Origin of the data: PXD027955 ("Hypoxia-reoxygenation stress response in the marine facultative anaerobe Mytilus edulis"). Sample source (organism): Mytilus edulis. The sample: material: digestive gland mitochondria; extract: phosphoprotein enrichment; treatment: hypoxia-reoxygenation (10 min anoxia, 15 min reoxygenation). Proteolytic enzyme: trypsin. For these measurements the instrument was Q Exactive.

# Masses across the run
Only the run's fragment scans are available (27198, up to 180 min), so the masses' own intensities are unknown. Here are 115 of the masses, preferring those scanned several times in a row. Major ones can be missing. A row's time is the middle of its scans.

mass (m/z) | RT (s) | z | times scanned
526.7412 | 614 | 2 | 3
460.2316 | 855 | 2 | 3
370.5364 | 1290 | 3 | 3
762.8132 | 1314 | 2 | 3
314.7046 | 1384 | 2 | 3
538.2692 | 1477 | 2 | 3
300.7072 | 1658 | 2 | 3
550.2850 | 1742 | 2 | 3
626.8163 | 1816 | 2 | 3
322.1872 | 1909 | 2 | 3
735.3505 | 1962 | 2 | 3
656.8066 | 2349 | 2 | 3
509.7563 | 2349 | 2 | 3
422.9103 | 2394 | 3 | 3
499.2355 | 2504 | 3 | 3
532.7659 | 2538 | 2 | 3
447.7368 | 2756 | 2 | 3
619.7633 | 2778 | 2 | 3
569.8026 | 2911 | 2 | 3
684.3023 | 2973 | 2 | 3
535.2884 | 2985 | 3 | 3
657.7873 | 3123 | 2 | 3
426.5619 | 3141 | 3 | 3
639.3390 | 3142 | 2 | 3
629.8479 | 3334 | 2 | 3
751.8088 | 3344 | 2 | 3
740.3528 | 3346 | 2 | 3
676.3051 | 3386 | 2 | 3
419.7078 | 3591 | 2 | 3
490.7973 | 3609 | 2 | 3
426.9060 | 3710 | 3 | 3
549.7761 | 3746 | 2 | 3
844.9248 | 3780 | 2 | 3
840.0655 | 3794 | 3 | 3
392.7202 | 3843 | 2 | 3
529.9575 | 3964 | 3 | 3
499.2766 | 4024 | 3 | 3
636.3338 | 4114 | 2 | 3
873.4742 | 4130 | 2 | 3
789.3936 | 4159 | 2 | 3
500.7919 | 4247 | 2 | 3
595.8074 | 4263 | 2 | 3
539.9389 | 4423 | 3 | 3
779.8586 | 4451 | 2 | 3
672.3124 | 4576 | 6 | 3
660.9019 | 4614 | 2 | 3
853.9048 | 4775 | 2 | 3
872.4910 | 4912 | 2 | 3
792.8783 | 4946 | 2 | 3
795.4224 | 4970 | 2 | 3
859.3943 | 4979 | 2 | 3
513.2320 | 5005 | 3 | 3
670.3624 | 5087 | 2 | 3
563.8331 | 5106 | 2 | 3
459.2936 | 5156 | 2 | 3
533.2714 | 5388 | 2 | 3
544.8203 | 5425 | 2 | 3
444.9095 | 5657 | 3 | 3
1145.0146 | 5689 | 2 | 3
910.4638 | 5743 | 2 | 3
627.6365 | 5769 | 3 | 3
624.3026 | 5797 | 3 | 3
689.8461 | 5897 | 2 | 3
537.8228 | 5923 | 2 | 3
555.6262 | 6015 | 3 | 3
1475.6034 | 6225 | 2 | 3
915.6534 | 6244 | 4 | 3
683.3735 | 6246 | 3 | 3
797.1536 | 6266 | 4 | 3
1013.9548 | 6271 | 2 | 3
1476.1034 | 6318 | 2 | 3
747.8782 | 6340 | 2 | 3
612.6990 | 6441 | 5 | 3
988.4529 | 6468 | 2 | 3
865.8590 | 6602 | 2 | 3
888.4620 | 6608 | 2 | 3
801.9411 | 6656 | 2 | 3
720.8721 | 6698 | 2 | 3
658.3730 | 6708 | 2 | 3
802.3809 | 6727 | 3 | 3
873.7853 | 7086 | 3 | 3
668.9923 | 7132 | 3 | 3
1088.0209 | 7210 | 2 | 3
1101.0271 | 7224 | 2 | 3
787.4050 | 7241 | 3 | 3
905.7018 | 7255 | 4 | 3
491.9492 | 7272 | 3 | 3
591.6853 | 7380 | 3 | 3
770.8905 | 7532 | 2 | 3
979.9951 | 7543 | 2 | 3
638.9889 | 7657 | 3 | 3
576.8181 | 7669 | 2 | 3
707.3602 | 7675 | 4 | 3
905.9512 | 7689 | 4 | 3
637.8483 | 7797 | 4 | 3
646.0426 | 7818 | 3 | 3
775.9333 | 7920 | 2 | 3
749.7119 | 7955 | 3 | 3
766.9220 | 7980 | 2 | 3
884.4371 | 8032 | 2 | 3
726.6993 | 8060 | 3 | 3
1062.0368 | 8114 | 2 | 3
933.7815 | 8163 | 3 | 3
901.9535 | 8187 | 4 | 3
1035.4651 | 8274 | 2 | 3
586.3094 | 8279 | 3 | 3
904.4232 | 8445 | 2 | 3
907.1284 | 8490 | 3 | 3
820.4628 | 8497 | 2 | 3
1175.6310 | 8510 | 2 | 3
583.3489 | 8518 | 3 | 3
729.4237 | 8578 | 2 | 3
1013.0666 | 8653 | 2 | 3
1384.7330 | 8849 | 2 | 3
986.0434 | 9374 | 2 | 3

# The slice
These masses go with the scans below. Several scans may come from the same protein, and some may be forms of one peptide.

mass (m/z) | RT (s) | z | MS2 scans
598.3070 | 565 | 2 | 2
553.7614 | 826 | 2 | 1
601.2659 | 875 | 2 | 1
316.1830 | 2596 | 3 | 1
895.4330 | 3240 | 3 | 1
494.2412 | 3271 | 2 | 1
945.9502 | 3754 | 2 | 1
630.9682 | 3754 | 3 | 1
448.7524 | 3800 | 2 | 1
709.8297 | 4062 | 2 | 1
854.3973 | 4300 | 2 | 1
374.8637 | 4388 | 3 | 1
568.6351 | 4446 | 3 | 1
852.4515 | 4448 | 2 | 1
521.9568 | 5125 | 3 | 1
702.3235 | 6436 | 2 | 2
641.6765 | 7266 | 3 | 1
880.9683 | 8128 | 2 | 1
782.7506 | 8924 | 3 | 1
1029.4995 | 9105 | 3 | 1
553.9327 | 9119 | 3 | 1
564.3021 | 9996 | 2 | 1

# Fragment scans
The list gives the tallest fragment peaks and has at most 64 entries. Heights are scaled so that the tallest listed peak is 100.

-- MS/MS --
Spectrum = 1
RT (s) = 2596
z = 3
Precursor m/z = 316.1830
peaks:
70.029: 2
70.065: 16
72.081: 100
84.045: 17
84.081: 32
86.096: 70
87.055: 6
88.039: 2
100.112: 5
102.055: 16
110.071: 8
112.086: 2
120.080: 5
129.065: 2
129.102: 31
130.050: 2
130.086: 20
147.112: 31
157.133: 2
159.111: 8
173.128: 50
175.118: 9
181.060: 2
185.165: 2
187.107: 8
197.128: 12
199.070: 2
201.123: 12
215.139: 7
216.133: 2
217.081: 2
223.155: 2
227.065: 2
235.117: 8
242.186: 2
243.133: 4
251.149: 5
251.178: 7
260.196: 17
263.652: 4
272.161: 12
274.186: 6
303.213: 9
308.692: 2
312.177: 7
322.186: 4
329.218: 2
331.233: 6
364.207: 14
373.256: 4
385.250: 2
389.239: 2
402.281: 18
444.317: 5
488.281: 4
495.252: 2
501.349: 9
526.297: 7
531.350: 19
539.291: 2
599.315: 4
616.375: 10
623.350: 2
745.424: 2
Proposed peptide: SLEDVVRK selected as M+1
How sure: 99%
From: Eukaryotic translation initiation factor 3 subunit A (MEDL_7714, A0A8S3QB53)
Assignments: 72.081: Imm-V | 86.096: Imm-L/I | 173.128: a2 | 84.081: Imm-K-17 | 129.102: y1-18 | 147.112: y1 | 130.086: y1-17 | 402.281: y3 | 84.045: Imm-E-18 | 102.055: Imm-E | 364.207: y6-18(2+) | 201.123: b2 | 616.375: y5 | 501.349: y4 | 303.213: y2 | 251.178: y4(2+) | 215.139: internal LE-28 | 243.133: internal LE | 308.692: y5(2+) | 88.039: Imm-D | 385.250: y3-17 | 112.086: Imm-R-17 | 745.424: y6

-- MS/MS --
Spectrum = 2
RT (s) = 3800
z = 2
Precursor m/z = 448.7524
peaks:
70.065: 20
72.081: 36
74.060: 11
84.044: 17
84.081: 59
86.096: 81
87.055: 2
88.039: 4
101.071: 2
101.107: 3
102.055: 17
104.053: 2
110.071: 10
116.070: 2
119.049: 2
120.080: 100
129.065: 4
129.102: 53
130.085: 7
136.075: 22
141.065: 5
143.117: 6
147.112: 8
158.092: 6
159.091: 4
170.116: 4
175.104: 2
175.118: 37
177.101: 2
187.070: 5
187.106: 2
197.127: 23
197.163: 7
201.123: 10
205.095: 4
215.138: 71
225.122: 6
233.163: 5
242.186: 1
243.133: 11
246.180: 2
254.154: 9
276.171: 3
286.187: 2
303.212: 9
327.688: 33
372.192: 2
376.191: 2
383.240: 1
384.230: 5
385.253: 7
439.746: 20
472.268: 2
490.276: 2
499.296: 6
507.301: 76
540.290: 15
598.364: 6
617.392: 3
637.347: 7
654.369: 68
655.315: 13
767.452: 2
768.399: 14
Proposed peptide: KIDFFAR
How sure: 80%
Lower-ranked matches: ELFGFKR, 10%
From: Eukaryotic translation initiation factor 3 subunit A (MEDL_7714, A0A8S3QB53), if the peptide is right
Assignments, taking the likeliest candidate: 120.080: Imm-F | 86.096: Imm-L/I | 84.081: Imm-K-17 | 175.118: y1 | 439.746: prec-18(2+) | 540.290: y4 | 768.399: y6 | 655.315: y5 | 158.092: y1-17 | 88.039: Imm-D | 101.107: a1 | 376.191: y3-17 | 242.186: b2

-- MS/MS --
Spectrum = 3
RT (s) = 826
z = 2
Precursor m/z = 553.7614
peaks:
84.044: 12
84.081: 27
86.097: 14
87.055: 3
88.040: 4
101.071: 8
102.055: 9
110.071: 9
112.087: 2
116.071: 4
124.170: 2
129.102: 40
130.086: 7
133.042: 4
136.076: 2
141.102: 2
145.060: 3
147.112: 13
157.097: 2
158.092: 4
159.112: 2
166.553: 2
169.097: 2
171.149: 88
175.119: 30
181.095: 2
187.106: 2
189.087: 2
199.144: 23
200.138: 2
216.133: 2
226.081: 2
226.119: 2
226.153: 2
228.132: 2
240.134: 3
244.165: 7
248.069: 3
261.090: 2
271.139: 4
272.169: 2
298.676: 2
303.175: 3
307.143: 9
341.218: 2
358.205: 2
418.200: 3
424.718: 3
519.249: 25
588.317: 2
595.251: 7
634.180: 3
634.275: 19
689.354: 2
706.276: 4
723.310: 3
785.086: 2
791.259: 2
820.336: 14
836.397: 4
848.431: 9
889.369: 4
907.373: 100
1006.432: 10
Proposed peptide: VVSGEDTQDR selected as M+1
How sure: 99%
From: Eukaryotic translation initiation factor 3 subunit A (MEDL_7714, A0A8S3QB53)
Assignments: 907.373: y8 | 171.149: a2 | 175.119: y1 | 519.249: y4 | 199.144: b2 | 634.275: y5 | 820.336: y7 | 84.044: Imm-E-18 | 1006.432: y9 | 102.055: Imm-E | 101.071: Imm-Q | 889.369: y8-18 | 88.040: Imm-D | 158.092: y1-17 | 418.200: y3 | 145.060: internal SG | 112.087: Imm-R-17 | 187.106: internal VS | 159.112: internal VS-28 | 169.097: internal VS-18

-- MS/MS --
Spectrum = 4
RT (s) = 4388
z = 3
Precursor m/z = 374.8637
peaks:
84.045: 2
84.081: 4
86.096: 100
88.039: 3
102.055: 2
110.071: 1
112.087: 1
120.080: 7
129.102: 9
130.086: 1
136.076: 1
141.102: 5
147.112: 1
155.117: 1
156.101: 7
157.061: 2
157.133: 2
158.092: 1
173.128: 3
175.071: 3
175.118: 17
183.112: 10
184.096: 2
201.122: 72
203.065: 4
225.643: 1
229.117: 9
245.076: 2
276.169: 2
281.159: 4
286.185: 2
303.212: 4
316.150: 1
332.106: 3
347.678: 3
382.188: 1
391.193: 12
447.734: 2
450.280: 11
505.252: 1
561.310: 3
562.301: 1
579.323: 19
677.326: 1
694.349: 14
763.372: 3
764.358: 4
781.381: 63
Proposed peptide: LDISDEFKR
How sure: 99%
From: EHD1 (MEDL_68841, A0A8S3VHX9)
Assignments: 86.096: Imm-L/I | 201.122: a2 | 781.381: y6 | 579.323: y4 | 175.118: y1 | 694.349: y5 | 391.193: y6(2+) | 450.280: y3 | 229.117: b2 | 120.080: Imm-F | 303.212: y2 | 281.159: y4-18(2+) | 203.065: internal SD | 84.081: Imm-K-17 | 764.358: y6-17 | 347.678: y5(2+) | 332.106: internal SDE | 763.372: y6-18 | 561.310: y4-18 | 175.071: internal SD-28 | 88.039: Imm-D | 286.185: y2-17 | 447.734: y7(2+) | 245.076: internal DE | 276.169: internal FK | 84.045: Imm-E-18 | 102.055: Imm-E | 677.326: y5-17 | 112.087: Imm-R-17 | 225.643: y3(2+) | 505.252: y8(2+) | 562.301: y4-17 | 382.188: y6-18(2+) | 158.092: y1-17 | 316.150: internal DIS

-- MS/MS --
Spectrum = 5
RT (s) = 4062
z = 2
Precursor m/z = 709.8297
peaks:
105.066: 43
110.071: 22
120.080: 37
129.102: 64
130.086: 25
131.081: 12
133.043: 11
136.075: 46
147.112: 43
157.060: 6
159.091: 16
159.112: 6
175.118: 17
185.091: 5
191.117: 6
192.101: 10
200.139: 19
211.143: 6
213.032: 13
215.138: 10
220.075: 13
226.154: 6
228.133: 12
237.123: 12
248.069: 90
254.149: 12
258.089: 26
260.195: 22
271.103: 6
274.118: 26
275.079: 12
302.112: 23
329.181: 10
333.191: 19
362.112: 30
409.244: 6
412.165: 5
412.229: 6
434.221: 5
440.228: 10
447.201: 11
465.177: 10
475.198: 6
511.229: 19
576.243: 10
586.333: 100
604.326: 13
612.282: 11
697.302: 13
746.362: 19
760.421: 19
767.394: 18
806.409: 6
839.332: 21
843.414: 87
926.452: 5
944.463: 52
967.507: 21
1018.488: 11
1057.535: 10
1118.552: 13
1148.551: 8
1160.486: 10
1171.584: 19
Proposed peptide: SC[Carbamidomethyl]NITPC[Carbamidomethyl]PGVWK
How sure: 99%
From: ADAMTS13 (MEDL_63004, A0A8S3V114)
Assignments: 586.333: y5 | 248.069: b2 | 843.414: y7 | 129.102: y1-18 | 944.463: y8 | 147.112: y1 | 362.112: b3 | 258.089: internal PC[Carbamidomethyl] | 130.086: y1-17 | 333.191: y2 | 1171.584: y10 | 511.229: internal PC[Carbamidomethyl]PGV | 746.362: y6 | 200.139: internal NI-28 | 159.091: Imm-W | 220.075: a2 | 228.133: internal NI | 254.149: internal PGV | 275.079: internal C[Carbamidomethyl]N | 133.043: Imm-C(cam) | 447.201: a4 | 440.228: internal PGVW | 329.181: internal NIT | 576.243: b5 | 215.138: internal IT | 475.198: b4 | 926.452: y8-18 | 412.165: internal PC[Carbamidomethyl]PG

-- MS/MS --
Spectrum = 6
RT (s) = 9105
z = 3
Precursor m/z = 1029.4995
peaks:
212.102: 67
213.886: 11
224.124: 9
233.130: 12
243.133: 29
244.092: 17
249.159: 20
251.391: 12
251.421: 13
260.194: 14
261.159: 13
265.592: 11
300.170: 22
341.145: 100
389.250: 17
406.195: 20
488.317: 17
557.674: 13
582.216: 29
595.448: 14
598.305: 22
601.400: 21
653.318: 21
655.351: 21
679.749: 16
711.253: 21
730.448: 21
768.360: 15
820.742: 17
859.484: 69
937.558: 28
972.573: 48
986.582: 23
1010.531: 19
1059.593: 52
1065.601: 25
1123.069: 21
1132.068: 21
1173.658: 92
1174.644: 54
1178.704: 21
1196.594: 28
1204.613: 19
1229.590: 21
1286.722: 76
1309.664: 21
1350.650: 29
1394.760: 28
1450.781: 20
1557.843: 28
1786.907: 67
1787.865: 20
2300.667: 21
Proposed peptide: SSMEFINQNDDLNQYLNSLEEIVITR selected as M+1
How sure: 75%
Lower-ranked matches: another sequence or form, 25%
From: Eukaryotic translation initiation factor 3 subunit A (MEDL_7714, A0A8S3QB53), if the peptide is right
Assignments: 1173.658: y10 | 1286.722: y11 | 859.484: y7 | 1059.593: y9 | 972.573: y8 | 582.216: b5 | 730.448: y6 | 601.400: y5 | 389.250: y3 | 488.317: y4

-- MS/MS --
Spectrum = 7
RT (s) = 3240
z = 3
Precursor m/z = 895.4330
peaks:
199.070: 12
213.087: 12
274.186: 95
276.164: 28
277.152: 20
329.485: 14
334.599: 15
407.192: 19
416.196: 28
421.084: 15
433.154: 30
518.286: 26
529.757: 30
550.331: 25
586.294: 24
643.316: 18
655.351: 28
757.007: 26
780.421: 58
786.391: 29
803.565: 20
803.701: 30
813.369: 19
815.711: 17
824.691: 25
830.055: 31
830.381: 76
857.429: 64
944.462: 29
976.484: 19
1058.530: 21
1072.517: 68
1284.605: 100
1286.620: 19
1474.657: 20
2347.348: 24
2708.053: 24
Proposed peptide: HQHQQTAINLNNPDSQAMHLETR selected as M+1
How sure: 90%
Lower-ranked matches: HQHQQTAINLN[Deamidated]NPDSQAMHLETR, 5%
From: Eukaryotic translation initiation factor 3 subunit A (MEDL_7714, A0A8S3QB53)
Assignments, taking the likeliest candidate: 1284.605: y11 | 1072.517: y9 | 857.429: y7 | 529.757: b9(2+) | 944.462: b8 | 786.391: y6 | 655.351: y5 | 416.196: b7(2+) | 276.164: y2 | 518.286: y4 | 586.294: b10(2+) | 1058.530: b9 | 407.192: b7-18(2+) | 813.369: b7-18 | 643.316: b11(2+) | 213.087: internal PD

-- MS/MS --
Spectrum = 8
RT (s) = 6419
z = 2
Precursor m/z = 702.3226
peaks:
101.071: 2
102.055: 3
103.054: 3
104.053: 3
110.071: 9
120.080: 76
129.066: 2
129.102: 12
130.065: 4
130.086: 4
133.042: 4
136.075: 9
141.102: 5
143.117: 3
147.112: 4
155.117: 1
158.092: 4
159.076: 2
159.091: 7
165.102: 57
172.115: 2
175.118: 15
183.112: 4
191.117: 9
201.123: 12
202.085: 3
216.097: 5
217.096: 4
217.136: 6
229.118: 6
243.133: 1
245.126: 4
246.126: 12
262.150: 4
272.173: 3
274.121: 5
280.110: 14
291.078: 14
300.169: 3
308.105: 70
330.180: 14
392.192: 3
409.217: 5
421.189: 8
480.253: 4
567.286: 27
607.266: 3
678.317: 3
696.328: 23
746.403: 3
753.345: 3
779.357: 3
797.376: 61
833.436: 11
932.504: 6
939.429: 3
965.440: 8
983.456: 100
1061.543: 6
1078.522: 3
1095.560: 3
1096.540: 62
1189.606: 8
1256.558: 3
Proposed peptide: FC[Carbamidomethyl]IWTESAFSR
How sure: 99%
From: RP-L4e (MEDL_41054, A0A8S3T394)
Assignments: 983.456: y8 | 120.080: Imm-F | 308.105: b2 | 1096.540: y9 | 797.376: y7 | 567.286: y5 | 696.328: y6 | 175.118: y1 | 280.110: a2 | 246.126: internal C[Carbamidomethyl]I-28 | 965.440: y8-18 | 421.189: b3 | 159.091: Imm-W | 274.121: internal C[Carbamidomethyl]I | 409.217: y3 | 158.092: y1-17 | 133.042: Imm-C(cam) | 480.253: y4 | 245.126: y2-17 | 262.150: y2 | 392.192: y3-17 | 1078.522: y9-18 | 1256.558: y10 | 300.169: internal IW | 607.266: b4 | 272.173: internal IW-28 | 678.317: y6-18 | 102.055: Imm-E | 159.076: internal SA

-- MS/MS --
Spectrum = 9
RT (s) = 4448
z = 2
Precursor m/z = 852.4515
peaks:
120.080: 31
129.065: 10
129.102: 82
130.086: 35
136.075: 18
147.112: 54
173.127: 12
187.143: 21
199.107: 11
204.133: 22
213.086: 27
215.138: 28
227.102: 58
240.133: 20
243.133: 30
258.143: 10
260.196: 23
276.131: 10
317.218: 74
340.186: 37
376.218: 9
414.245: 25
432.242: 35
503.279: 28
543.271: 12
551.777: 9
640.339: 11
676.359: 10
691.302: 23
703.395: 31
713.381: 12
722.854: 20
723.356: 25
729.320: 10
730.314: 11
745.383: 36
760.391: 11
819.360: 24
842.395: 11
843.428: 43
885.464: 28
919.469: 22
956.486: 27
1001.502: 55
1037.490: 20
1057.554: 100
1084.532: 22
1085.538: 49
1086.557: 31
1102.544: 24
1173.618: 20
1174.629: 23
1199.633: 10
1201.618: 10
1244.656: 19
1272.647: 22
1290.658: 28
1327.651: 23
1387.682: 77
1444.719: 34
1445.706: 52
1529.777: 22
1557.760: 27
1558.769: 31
Proposed peptide: RKEPEVFDTVADGLK
How sure: 99%
From: EHD1 (MEDL_68841, A0A8S3VHX9)
Assignments: 129.102: y1-18 | 1387.682: b12 | 317.218: y3 | 227.102: internal EP | 1001.502: b8 | 147.112: y1 | 130.086: y1-17 | 432.242: y4 | 120.080: Imm-F | 703.395: y7 | 503.279: y5 | 1290.658: y12 | 414.245: b3 | 723.356: b13(2+) 13C | 1102.544: b9 | 1174.629: a10 13C | 260.196: y2 | 1084.532: b9-18 | 1529.777: y14-18 | 1272.647: b11 | 240.133: internal KE-18 | 722.854: b13(2+) | 1173.618: a10 | 1244.656: a11 | 543.271: b9-17(2+) | 199.107: internal EP-28 | 640.339: b5 | 258.143: internal KE | 1201.618: b10 | 551.777: b9(2+)

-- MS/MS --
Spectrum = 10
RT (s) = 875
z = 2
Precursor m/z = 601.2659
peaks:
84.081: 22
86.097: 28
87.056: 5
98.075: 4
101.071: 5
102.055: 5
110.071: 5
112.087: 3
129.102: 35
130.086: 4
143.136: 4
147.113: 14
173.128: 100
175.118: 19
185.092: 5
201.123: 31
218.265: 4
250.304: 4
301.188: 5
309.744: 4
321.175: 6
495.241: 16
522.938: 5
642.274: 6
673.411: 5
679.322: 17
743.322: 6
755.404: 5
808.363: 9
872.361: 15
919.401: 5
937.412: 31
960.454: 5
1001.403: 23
Proposed peptide: SLEETM[Oxidation]SSSSK
How sure: 99%
From: ADAMTS13 (MEDL_63004, A0A8S3V114)
Assignments: 173.128: a2 | 129.102: y1-18 | 937.412: y9-64 | 201.123: b2 | 86.097: Imm-L/I | 1001.403: y9 | 84.081: Imm-K-17 | 679.322: y7-64 | 495.241: y5 | 872.361: y8 | 147.113: y1 | 808.363: y8-64 | 743.322: y7 | 642.274: y6 | 321.175: y3 | 102.055: Imm-E | 130.086: y1-17

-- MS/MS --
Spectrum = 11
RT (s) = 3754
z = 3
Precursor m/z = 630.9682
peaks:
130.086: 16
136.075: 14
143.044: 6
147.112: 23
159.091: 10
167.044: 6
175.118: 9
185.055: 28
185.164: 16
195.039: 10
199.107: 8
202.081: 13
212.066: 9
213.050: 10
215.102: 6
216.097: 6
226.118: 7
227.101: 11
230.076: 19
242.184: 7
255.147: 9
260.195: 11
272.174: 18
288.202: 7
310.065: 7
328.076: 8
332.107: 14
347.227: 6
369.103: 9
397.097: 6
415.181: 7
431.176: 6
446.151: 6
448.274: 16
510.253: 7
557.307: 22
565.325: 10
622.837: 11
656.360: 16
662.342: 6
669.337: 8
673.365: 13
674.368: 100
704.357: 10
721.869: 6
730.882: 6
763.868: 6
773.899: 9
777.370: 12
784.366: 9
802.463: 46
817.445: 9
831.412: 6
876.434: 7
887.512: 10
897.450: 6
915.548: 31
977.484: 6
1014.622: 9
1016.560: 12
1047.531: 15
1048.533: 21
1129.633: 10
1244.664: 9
Proposed peptide: DNDSNTDDVIKPETSIK
How sure: 99%
From: AKAP1 (MEDL_43658, A0A8S3TAB0)
Assignments: 674.368: y6 | 802.463: y7 | 915.548: y8 | 147.112: y1 | 230.076: b2 | 448.274: y4 | 656.360: y6-18 | 130.086: y1-17 | 332.107: internal TDD | 673.365: y12(2+) | 202.081: a2 | 227.101: internal PE | 260.195: y2 | 622.837: y11(2+) | 213.050: b2-17 | 1129.633: y10 | 565.325: y10(2+) | 1244.664: y11 | 212.066: b2-18 | 1014.622: y9 | 773.899: y14(2+) | 328.076: b3-17 | 199.107: internal PE-28 | 242.184: y2-18 | 415.181: internal PETS | 431.176: internal TDDV | 831.412: y15(2+) | 721.869: y13-17(2+) | 347.227: y3 | 446.151: internal NTDD | 216.097: internal NT
Looks chimeric with: VDATVDSELASR (2+), giving 175.118: y1 | 215.102: b2 | 662.342: y6 | 777.370: y7 | 876.434: y8 | 977.484: y9

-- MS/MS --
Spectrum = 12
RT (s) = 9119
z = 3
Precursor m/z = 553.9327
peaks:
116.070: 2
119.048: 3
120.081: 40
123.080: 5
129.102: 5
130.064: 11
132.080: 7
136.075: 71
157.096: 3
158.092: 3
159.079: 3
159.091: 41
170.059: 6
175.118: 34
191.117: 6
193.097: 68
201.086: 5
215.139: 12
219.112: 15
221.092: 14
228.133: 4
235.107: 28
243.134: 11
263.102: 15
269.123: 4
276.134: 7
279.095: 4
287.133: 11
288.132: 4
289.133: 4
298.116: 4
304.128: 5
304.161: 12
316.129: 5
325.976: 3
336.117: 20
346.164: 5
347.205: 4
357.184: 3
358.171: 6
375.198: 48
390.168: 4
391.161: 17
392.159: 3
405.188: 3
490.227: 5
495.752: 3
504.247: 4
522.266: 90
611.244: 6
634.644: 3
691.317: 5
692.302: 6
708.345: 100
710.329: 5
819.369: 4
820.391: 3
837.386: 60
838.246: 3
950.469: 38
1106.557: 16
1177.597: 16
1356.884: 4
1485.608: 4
Proposed peptide: GYDFAGVLEWFAER
How sure: 99%
From: EHD1 (MEDL_68841, A0A8S3VHX9)
Assignments: 708.345: y5 | 522.266: y4 | 136.075: Imm-Y | 193.097: a2 | 837.386: y6 | 375.198: y3 | 159.091: Imm-W | 120.081: Imm-F | 950.469: y7 | 175.118: y1 | 235.107: internal DF-28 | 336.117: b3 | 391.161: internal DFAG | 1177.597: y10 | 1106.557: y9 | 219.112: internal FA | 263.102: internal DF | 221.092: b2 | 215.139: internal LE-28 | 304.161: y2 | 243.134: internal LE | 287.133: y2-17 | 276.134: internal FAG | 358.171: y3-17 | 611.244: b6 | 692.302: b7-18 | 191.117: internal FA-28 | 316.129: internal EW | 691.317: y5-17 | 129.102: internal GV-28 | 201.086: internal AE | 346.164: y5-17(2+) | 819.369: y6-18 | 288.132: internal EW-28 | 279.095: internal YD | 228.133: internal AGV | 298.116: internal EW-18 | 157.096: internal GV | 357.184: y3-18 | 158.092: y1-17

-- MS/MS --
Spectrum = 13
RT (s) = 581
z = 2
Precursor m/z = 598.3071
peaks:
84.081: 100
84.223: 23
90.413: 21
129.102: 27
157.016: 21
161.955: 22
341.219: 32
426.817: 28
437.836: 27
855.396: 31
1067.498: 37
Proposed peptide: KGGGGAPSEGGPPK
How sure: 60%
Lower-ranked matches: another sequence or form, 40%
From: Eukaryotic translation initiation factor 3 subunit A (MEDL_7714, A0A8S3QB53), if the peptide is right
Assignments: 84.081: Imm-K-17 | 1067.498: y13 | 341.219: y3 | 855.396: b11 | 129.102: y1-18

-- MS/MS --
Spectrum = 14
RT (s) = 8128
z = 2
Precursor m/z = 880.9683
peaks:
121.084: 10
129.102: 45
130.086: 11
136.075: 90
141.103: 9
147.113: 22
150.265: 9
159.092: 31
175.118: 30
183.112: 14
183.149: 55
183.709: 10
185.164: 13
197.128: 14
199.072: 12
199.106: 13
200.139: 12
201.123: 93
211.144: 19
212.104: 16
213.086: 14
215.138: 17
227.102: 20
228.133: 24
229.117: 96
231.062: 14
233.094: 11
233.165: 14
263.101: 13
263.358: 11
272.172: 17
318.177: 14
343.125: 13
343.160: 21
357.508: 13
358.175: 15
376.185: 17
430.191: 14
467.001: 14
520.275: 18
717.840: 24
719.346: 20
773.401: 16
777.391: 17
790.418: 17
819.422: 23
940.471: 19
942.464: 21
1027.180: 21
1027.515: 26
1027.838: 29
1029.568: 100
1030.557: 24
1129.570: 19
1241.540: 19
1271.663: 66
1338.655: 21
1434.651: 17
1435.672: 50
Proposed peptide: EVFIGANPLAIDLMEK selected as M+1
How sure: 90%
From: mitogen-activated protein kinase (MEDL_46140, A0A8S3TJ04)
Assignments: 1029.568: y9 | 229.117: b2 | 201.123: a2 | 1271.663: y12 | 129.102: y1-18 | 819.422: y7 | 147.113: y1 | 520.275: y4 | 376.185: b3 | 358.175: b3-18 | 318.177: internal FIG | 130.086: y1-17

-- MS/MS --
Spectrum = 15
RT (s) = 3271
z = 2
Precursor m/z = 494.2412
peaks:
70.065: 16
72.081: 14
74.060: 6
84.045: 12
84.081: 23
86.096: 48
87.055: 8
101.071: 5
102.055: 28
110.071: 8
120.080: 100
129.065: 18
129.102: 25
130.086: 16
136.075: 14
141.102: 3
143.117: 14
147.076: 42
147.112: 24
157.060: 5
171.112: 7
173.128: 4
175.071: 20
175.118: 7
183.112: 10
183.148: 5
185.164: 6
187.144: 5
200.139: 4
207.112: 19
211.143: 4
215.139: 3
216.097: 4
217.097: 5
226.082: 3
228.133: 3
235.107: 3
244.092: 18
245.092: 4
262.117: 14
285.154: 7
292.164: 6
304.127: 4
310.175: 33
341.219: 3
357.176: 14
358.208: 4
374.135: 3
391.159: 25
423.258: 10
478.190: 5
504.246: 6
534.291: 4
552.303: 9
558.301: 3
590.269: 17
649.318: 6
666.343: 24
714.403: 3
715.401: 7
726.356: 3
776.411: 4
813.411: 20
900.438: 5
Proposed peptide: SSFNEIYK
How sure: 99%
From: RRAS2 (MEDL_10240, A0A8S3QG56)
Assignments: 120.080: Imm-F | 86.096: Imm-L/I | 147.076: a2 | 310.175: y2 | 102.055: Imm-E | 391.159: internal FNE | 129.102: y1-18 | 666.343: y5 | 147.112: y1 | 84.081: Imm-K-17 | 813.411: y6 | 175.071: b2 | 207.112: internal SF-28 | 244.092: internal NE | 130.086: y1-17 | 357.176: internal NEI | 136.075: Imm-Y | 262.117: internal FN | 84.045: Imm-E-18 | 423.258: y3 | 552.303: y4 | 87.055: Imm-N | 649.318: y5-17 | 292.164: y2-18 | 504.246: internal FNEI | 157.060: b2-18 | 217.097: internal SF-18 | 900.438: y7 | 478.190: internal SFNE | 216.097: internal NE-28 | 245.092: internal NE 13C | 304.127: b3-18 | 534.291: y4-18 | 235.107: internal SF | 226.082: internal NE-18

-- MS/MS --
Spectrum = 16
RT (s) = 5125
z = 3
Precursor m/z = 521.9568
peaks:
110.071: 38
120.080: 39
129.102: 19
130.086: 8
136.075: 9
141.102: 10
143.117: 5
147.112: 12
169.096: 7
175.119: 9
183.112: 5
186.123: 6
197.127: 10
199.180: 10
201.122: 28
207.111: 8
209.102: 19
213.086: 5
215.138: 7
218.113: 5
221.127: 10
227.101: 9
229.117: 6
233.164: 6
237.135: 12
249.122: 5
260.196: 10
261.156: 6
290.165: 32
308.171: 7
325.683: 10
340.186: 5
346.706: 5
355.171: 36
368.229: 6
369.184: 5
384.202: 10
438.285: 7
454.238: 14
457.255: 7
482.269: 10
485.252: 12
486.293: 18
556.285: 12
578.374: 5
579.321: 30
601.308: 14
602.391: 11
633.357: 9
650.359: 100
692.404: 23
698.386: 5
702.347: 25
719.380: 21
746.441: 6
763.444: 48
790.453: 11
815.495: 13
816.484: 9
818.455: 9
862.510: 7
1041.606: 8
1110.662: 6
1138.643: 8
Proposed peptide: APIRPDIVTFVHAQ
How sure: 99%
From: RP-L4e (MEDL_41054, A0A8S3T394)
Assignments: 650.359: b6 | 763.444: b7 | 120.080: Imm-F | 110.071: Imm-H | 355.171: y3 | 579.321: internal PIRPD | 201.122: internal VT | 702.347: y6 | 692.404: internal PIRPDI | 209.102: internal HA | 601.308: y5 | 454.238: y4 | 237.135: internal VH | 485.252: internal TFVH | 384.202: internal FVH | 325.683: b6(2+) | 141.102: a2 | 482.269: internal IRPD | 221.127: internal TF-28 | 169.096: b2 | 308.171: internal VHA | 438.285: b4 | 862.510: b8 | 229.117: internal DI | 218.113: y2 | 369.184: internal RPD | 249.122: internal TF | 183.112: internal VT-18 | 698.386: y12(2+) | 213.086: internal PD

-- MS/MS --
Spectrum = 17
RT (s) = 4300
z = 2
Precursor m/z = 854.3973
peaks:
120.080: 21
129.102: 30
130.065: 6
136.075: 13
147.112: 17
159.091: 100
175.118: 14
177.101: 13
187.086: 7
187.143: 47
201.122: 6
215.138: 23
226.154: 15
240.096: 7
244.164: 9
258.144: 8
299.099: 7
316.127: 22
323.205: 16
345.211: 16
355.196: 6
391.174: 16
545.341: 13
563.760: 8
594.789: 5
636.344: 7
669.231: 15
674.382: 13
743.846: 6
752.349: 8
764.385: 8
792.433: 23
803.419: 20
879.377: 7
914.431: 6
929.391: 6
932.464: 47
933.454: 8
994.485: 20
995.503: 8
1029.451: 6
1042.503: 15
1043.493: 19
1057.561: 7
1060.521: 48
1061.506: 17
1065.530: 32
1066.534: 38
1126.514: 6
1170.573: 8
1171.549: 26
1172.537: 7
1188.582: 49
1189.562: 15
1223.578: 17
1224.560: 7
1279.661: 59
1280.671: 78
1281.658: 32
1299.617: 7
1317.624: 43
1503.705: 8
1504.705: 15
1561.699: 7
Proposed peptide: GFWEQQEEERIEK
How sure: 99%
From: Eukaryotic translation initiation factor 3 subunit A (MEDL_7714, A0A8S3QB53)
Assignments: 159.091: Imm-W | 1188.582: y9 | 1060.521: y8 | 932.464: y7 | 1317.624: y10 | 129.102: y1-18 | 1171.549: y9-17 | 316.127: internal WE | 120.080: Imm-F | 803.419: y6 | 1043.493: y8-17 | 147.112: y1 | 391.174: b3 | 1042.503: y8-18 | 177.101: a2 | 674.382: y5 | 545.341: y4 | 258.144: y2-18 | 752.349: y11(2+) | 1170.573: y9-18 | 1503.705: y11 | 1299.617: y10-18 | 1561.699: b12 | 187.086: b2-18 | 743.846: y11-17(2+) | 594.789: y9(2+)

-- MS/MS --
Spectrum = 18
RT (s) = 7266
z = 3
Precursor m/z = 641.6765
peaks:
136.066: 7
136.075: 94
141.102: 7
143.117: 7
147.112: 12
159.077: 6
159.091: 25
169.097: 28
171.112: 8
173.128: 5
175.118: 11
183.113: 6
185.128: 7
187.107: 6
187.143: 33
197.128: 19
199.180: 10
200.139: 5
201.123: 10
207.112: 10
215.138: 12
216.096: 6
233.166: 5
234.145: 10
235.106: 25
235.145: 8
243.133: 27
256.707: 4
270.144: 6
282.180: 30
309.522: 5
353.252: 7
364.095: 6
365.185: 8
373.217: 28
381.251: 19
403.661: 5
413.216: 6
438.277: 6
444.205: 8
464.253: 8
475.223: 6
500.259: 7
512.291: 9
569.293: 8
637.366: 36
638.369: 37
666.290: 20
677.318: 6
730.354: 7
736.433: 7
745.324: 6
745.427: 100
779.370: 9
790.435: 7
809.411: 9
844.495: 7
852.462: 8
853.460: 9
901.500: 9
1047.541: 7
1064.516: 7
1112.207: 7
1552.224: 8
Proposed peptide: YAIC[Carbamidomethyl]SAIAATGVPALVMSK
How sure: 99%
From: RP-L4e (MEDL_41054, A0A8S3T394)
Assignments: 745.427: y7 | 136.075: Imm-Y | 282.180: internal PAL | 373.217: y7(2+) | 235.106: b2 | 666.290: b6 | 381.251: internal VPAL | 147.112: y1 | 207.112: a2 | 234.145: y2 | 512.291: internal PALVM | 779.370: b7 | 464.253: y4 | 365.185: y3 | 844.495: y8

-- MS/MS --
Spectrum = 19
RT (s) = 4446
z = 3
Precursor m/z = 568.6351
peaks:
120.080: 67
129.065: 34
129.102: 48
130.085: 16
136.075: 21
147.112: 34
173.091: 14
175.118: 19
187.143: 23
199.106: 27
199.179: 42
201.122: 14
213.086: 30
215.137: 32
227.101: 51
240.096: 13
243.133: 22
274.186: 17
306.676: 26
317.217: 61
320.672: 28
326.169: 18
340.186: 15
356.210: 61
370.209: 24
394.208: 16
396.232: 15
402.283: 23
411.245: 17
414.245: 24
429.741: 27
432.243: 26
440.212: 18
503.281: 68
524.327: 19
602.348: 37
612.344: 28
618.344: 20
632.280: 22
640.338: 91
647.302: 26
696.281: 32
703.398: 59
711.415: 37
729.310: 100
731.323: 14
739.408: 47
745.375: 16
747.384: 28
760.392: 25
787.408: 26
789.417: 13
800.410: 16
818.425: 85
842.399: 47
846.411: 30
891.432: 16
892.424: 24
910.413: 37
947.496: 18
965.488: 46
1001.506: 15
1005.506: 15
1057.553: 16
The same neutral mass as scan 9, in a different charge state and at about the same time. The peaks in common include scan 9's b3, b5, b8, y1, y3, y4, y5 and y7.
Proposed peptide: RKEPEVFDTVADGLK
How sure: 99%
From: EHD1 (MEDL_68841, A0A8S3VHX9)
Assignments: 640.338: b5 | 818.425: y8 | 503.281: y5 | 120.080: Imm-F | 317.217: y3 | 703.398: y7 | 129.102: y1-18 | 739.408: b6 | 965.488: y9 | 711.415: a6 | 602.348: y6 | 147.112: y1 | 612.344: a5 | 320.672: b5(2+) | 432.243: y4 | 370.209: b6(2+) | 414.245: b3 | 326.169: internal PEV | 130.085: y1-17 | 800.410: y8-18 | 396.232: b3-18 | 1001.506: b8

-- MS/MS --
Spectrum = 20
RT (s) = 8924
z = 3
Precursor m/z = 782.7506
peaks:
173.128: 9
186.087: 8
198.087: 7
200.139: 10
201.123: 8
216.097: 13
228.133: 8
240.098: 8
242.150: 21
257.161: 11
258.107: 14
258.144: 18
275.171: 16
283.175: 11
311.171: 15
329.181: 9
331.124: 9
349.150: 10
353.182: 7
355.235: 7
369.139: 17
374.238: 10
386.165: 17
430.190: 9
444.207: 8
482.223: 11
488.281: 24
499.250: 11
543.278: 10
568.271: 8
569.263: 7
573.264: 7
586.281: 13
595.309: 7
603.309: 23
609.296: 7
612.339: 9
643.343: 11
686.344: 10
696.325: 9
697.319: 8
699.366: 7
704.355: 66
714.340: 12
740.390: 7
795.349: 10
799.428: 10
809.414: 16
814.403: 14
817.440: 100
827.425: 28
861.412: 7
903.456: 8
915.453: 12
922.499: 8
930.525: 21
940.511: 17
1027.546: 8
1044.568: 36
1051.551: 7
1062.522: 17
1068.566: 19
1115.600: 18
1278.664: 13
Proposed peptide: GASIQEQILQYANILTDNVQK
How sure: 99%
From: Signal recognition particle receptor subunit beta (MEDL_28943, A0A8S3S250)
Assignments: 817.440: y7 | 704.355: y6 | 1044.568: y9 | 827.425: b8 | 488.281: y4 | 603.309: y5 | 242.150: internal IQ | 930.525: y8 | 1068.566: b10 | 258.144: y2-17 | 1115.600: y10 | 940.511: b9 | 386.165: internal QEQ | 275.171: y2 | 809.414: b8-18 | 311.171: b4-18 | 258.107: internal QE | 216.097: b3 | 586.281: b6 | 1278.664: y11 | 714.340: b7 | 257.161: y2-18 | 499.250: internal IQEQ | 200.139: internal NI-28 | 349.150: internal YAN | 686.344: y6-18 | 799.428: y7-18 | 374.238: y3 | 329.181: b4 | 331.124: internal TDN | 696.325: b7-18 | 173.128: internal SI-28 | 430.190: internal TDNV | 568.271: b6-18 | 186.087: internal AN | 1027.546: y9-17 | 201.123: internal SI | 922.499: b9-18 | 240.098: internal QE-18 | 444.207: internal LTDN | 697.319: b7-17 | 228.133: internal NI | 198.087: b3-18 | 355.235: internal QIL

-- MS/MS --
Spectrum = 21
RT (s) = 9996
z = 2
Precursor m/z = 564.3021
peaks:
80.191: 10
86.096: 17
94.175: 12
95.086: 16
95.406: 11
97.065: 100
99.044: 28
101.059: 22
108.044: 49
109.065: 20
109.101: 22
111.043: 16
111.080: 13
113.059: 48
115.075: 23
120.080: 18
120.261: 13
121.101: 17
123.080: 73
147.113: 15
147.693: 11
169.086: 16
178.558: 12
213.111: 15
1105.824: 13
Proposed peptide: not identified

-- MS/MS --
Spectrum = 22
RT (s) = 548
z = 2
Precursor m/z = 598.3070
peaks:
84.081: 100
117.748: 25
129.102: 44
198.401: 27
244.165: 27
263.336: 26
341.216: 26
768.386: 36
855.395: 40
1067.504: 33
Proposed peptide: KGGGGAPSEGGPPK
How sure: 90%
From: Eukaryotic translation initiation factor 3 subunit A (MEDL_7714, A0A8S3QB53)
Assignments: 84.081: Imm-K-17 | 129.102: y1-18 | 855.395: b11 | 768.386: y8 | 1067.504: y13 | 244.165: y2 | 341.216: y3

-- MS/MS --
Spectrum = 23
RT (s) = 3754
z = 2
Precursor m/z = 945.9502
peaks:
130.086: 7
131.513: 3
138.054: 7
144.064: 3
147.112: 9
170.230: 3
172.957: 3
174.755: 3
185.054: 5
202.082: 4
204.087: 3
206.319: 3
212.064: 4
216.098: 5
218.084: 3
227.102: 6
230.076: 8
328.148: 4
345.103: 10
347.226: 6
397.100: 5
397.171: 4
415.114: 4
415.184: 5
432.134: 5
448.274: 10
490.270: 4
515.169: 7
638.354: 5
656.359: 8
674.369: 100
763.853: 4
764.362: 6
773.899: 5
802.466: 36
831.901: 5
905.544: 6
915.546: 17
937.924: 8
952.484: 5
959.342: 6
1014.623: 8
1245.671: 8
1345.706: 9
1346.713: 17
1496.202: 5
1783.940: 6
The same neutral mass as scan 11, in a different charge state and at about the same time. Recurring here: scan 11's y1, y3, y4, y6, y7, y8, y9 and y14(2+).
Proposed peptide: DNDSNTDDVIKPETSIK
How sure: 99%
From: AKAP1 (MEDL_43658, A0A8S3TAB0)
Assignments: 674.369: y6 | 802.466: y7 | 915.546: y8 | 448.274: y4 | 345.103: b3 | 147.112: y1 | 1345.706: y12 | 656.359: y6-18 | 1014.623: y9 | 230.076: b2 | 130.086: y1-17 | 347.226: y3 | 227.102: internal PE | 773.899: y14(2+) | 432.134: b4 | 216.098: internal NT | 328.148: internal PET | 202.082: a2 | 212.064: b2-18

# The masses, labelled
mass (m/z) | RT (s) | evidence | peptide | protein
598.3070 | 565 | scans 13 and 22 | KGGGGAPSEGGPPK | Eukaryotic translation initiation factor 3 subunit A (A0A8S3QB53)
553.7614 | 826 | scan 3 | VVSGEDTQDR selected as M+1 | Eukaryotic translation initiation factor 3 subunit A (A0A8S3QB53)
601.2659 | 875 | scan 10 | SLEETM[Oxidation]SSSSK | ADAMTS13 (A0A8S3V114)
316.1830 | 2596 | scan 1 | SLEDVVRK selected as M+1 | Eukaryotic translation initiation factor 3 subunit A (A0A8S3QB53)
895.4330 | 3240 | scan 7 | HQHQQTAINLNNPDSQAMHLETR selected as M+1 | Eukaryotic translation initiation factor 3 subunit A (A0A8S3QB53)
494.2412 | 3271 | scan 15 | SSFNEIYK | RRAS2 (A0A8S3QG56)
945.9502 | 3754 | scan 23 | DNDSNTDDVIKPETSIK | AKAP1 (A0A8S3TAB0)
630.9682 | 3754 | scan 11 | DNDSNTDDVIKPETSIK | AKAP1 (A0A8S3TAB0)
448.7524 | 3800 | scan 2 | KIDFFAR (uncertain) | Eukaryotic translation initiation factor 3 subunit A (A0A8S3QB53), if the peptide is right
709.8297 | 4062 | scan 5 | SC[Carbamidomethyl]NITPC[Carbamidomethyl]PGVWK | ADAMTS13 (A0A8S3V114)
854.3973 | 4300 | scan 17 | GFWEQQEEERIEK | Eukaryotic translation initiation factor 3 subunit A (A0A8S3QB53)
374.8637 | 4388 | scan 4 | LDISDEFKR | EHD1 (A0A8S3VHX9)
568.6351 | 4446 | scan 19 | RKEPEVFDTVADGLK | EHD1 (A0A8S3VHX9)
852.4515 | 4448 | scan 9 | RKEPEVFDTVADGLK | EHD1 (A0A8S3VHX9)
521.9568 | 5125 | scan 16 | APIRPDIVTFVHAQ | RP-L4e (A0A8S3T394)
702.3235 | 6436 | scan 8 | FC[Carbamidomethyl]IWTESAFSR | RP-L4e (A0A8S3T394)
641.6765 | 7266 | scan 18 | YAIC[Carbamidomethyl]SAIAATGVPALVMSK | RP-L4e (A0A8S3T394)
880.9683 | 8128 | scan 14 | EVFIGANPLAIDLMEK selected as M+1 | mitogen-activated protein kinase (A0A8S3TJ04)
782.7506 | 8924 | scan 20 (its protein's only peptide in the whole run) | GASIQEQILQYANILTDNVQK | Signal recognition particle receptor subunit beta (A0A8S3S250) (rests on one peptide)
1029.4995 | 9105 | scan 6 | SSMEFINQNDDLNQYLNSLEEIVITR selected as M+1 (uncertain) | Eukaryotic translation initiation factor 3 subunit A (A0A8S3QB53), if the peptide is right
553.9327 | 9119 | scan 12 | GYDFAGVLEWFAER | EHD1 (A0A8S3VHX9)
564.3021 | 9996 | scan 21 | not assigned | -

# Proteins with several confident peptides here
- Scans 1, 3, 7, 17 and 22: 5 peptides of Eukaryotic translation initiation factor 3 subunit A (MEDL_7714, A0A8S3QB53). These scans cover residues 85-92, 131-140, 211-233, 719-731 and 1187-1200 of its 1227 residues. Scans 2, 6 and 13 may belong here too.
- Scans 4, 9, 12 and 19: 3 peptides of EHD1 (MEDL_68841, A0A8S3VHX9). These scans cover residues 10-24, 166-179 and 192-200 of its 325 residues.
- Scans 5 and 10: 2 peptides of ADAMTS13 (MEDL_63004, A0A8S3V114). These scans cover residues 398-408 and 901-912 of its 1588 residues.
- Scans 8, 16 and 18: 3 peptides of RP-L4e (MEDL_41054, A0A8S3T394). These scans cover residues 39-52, 131-149 and 258-268 of its 394 residues.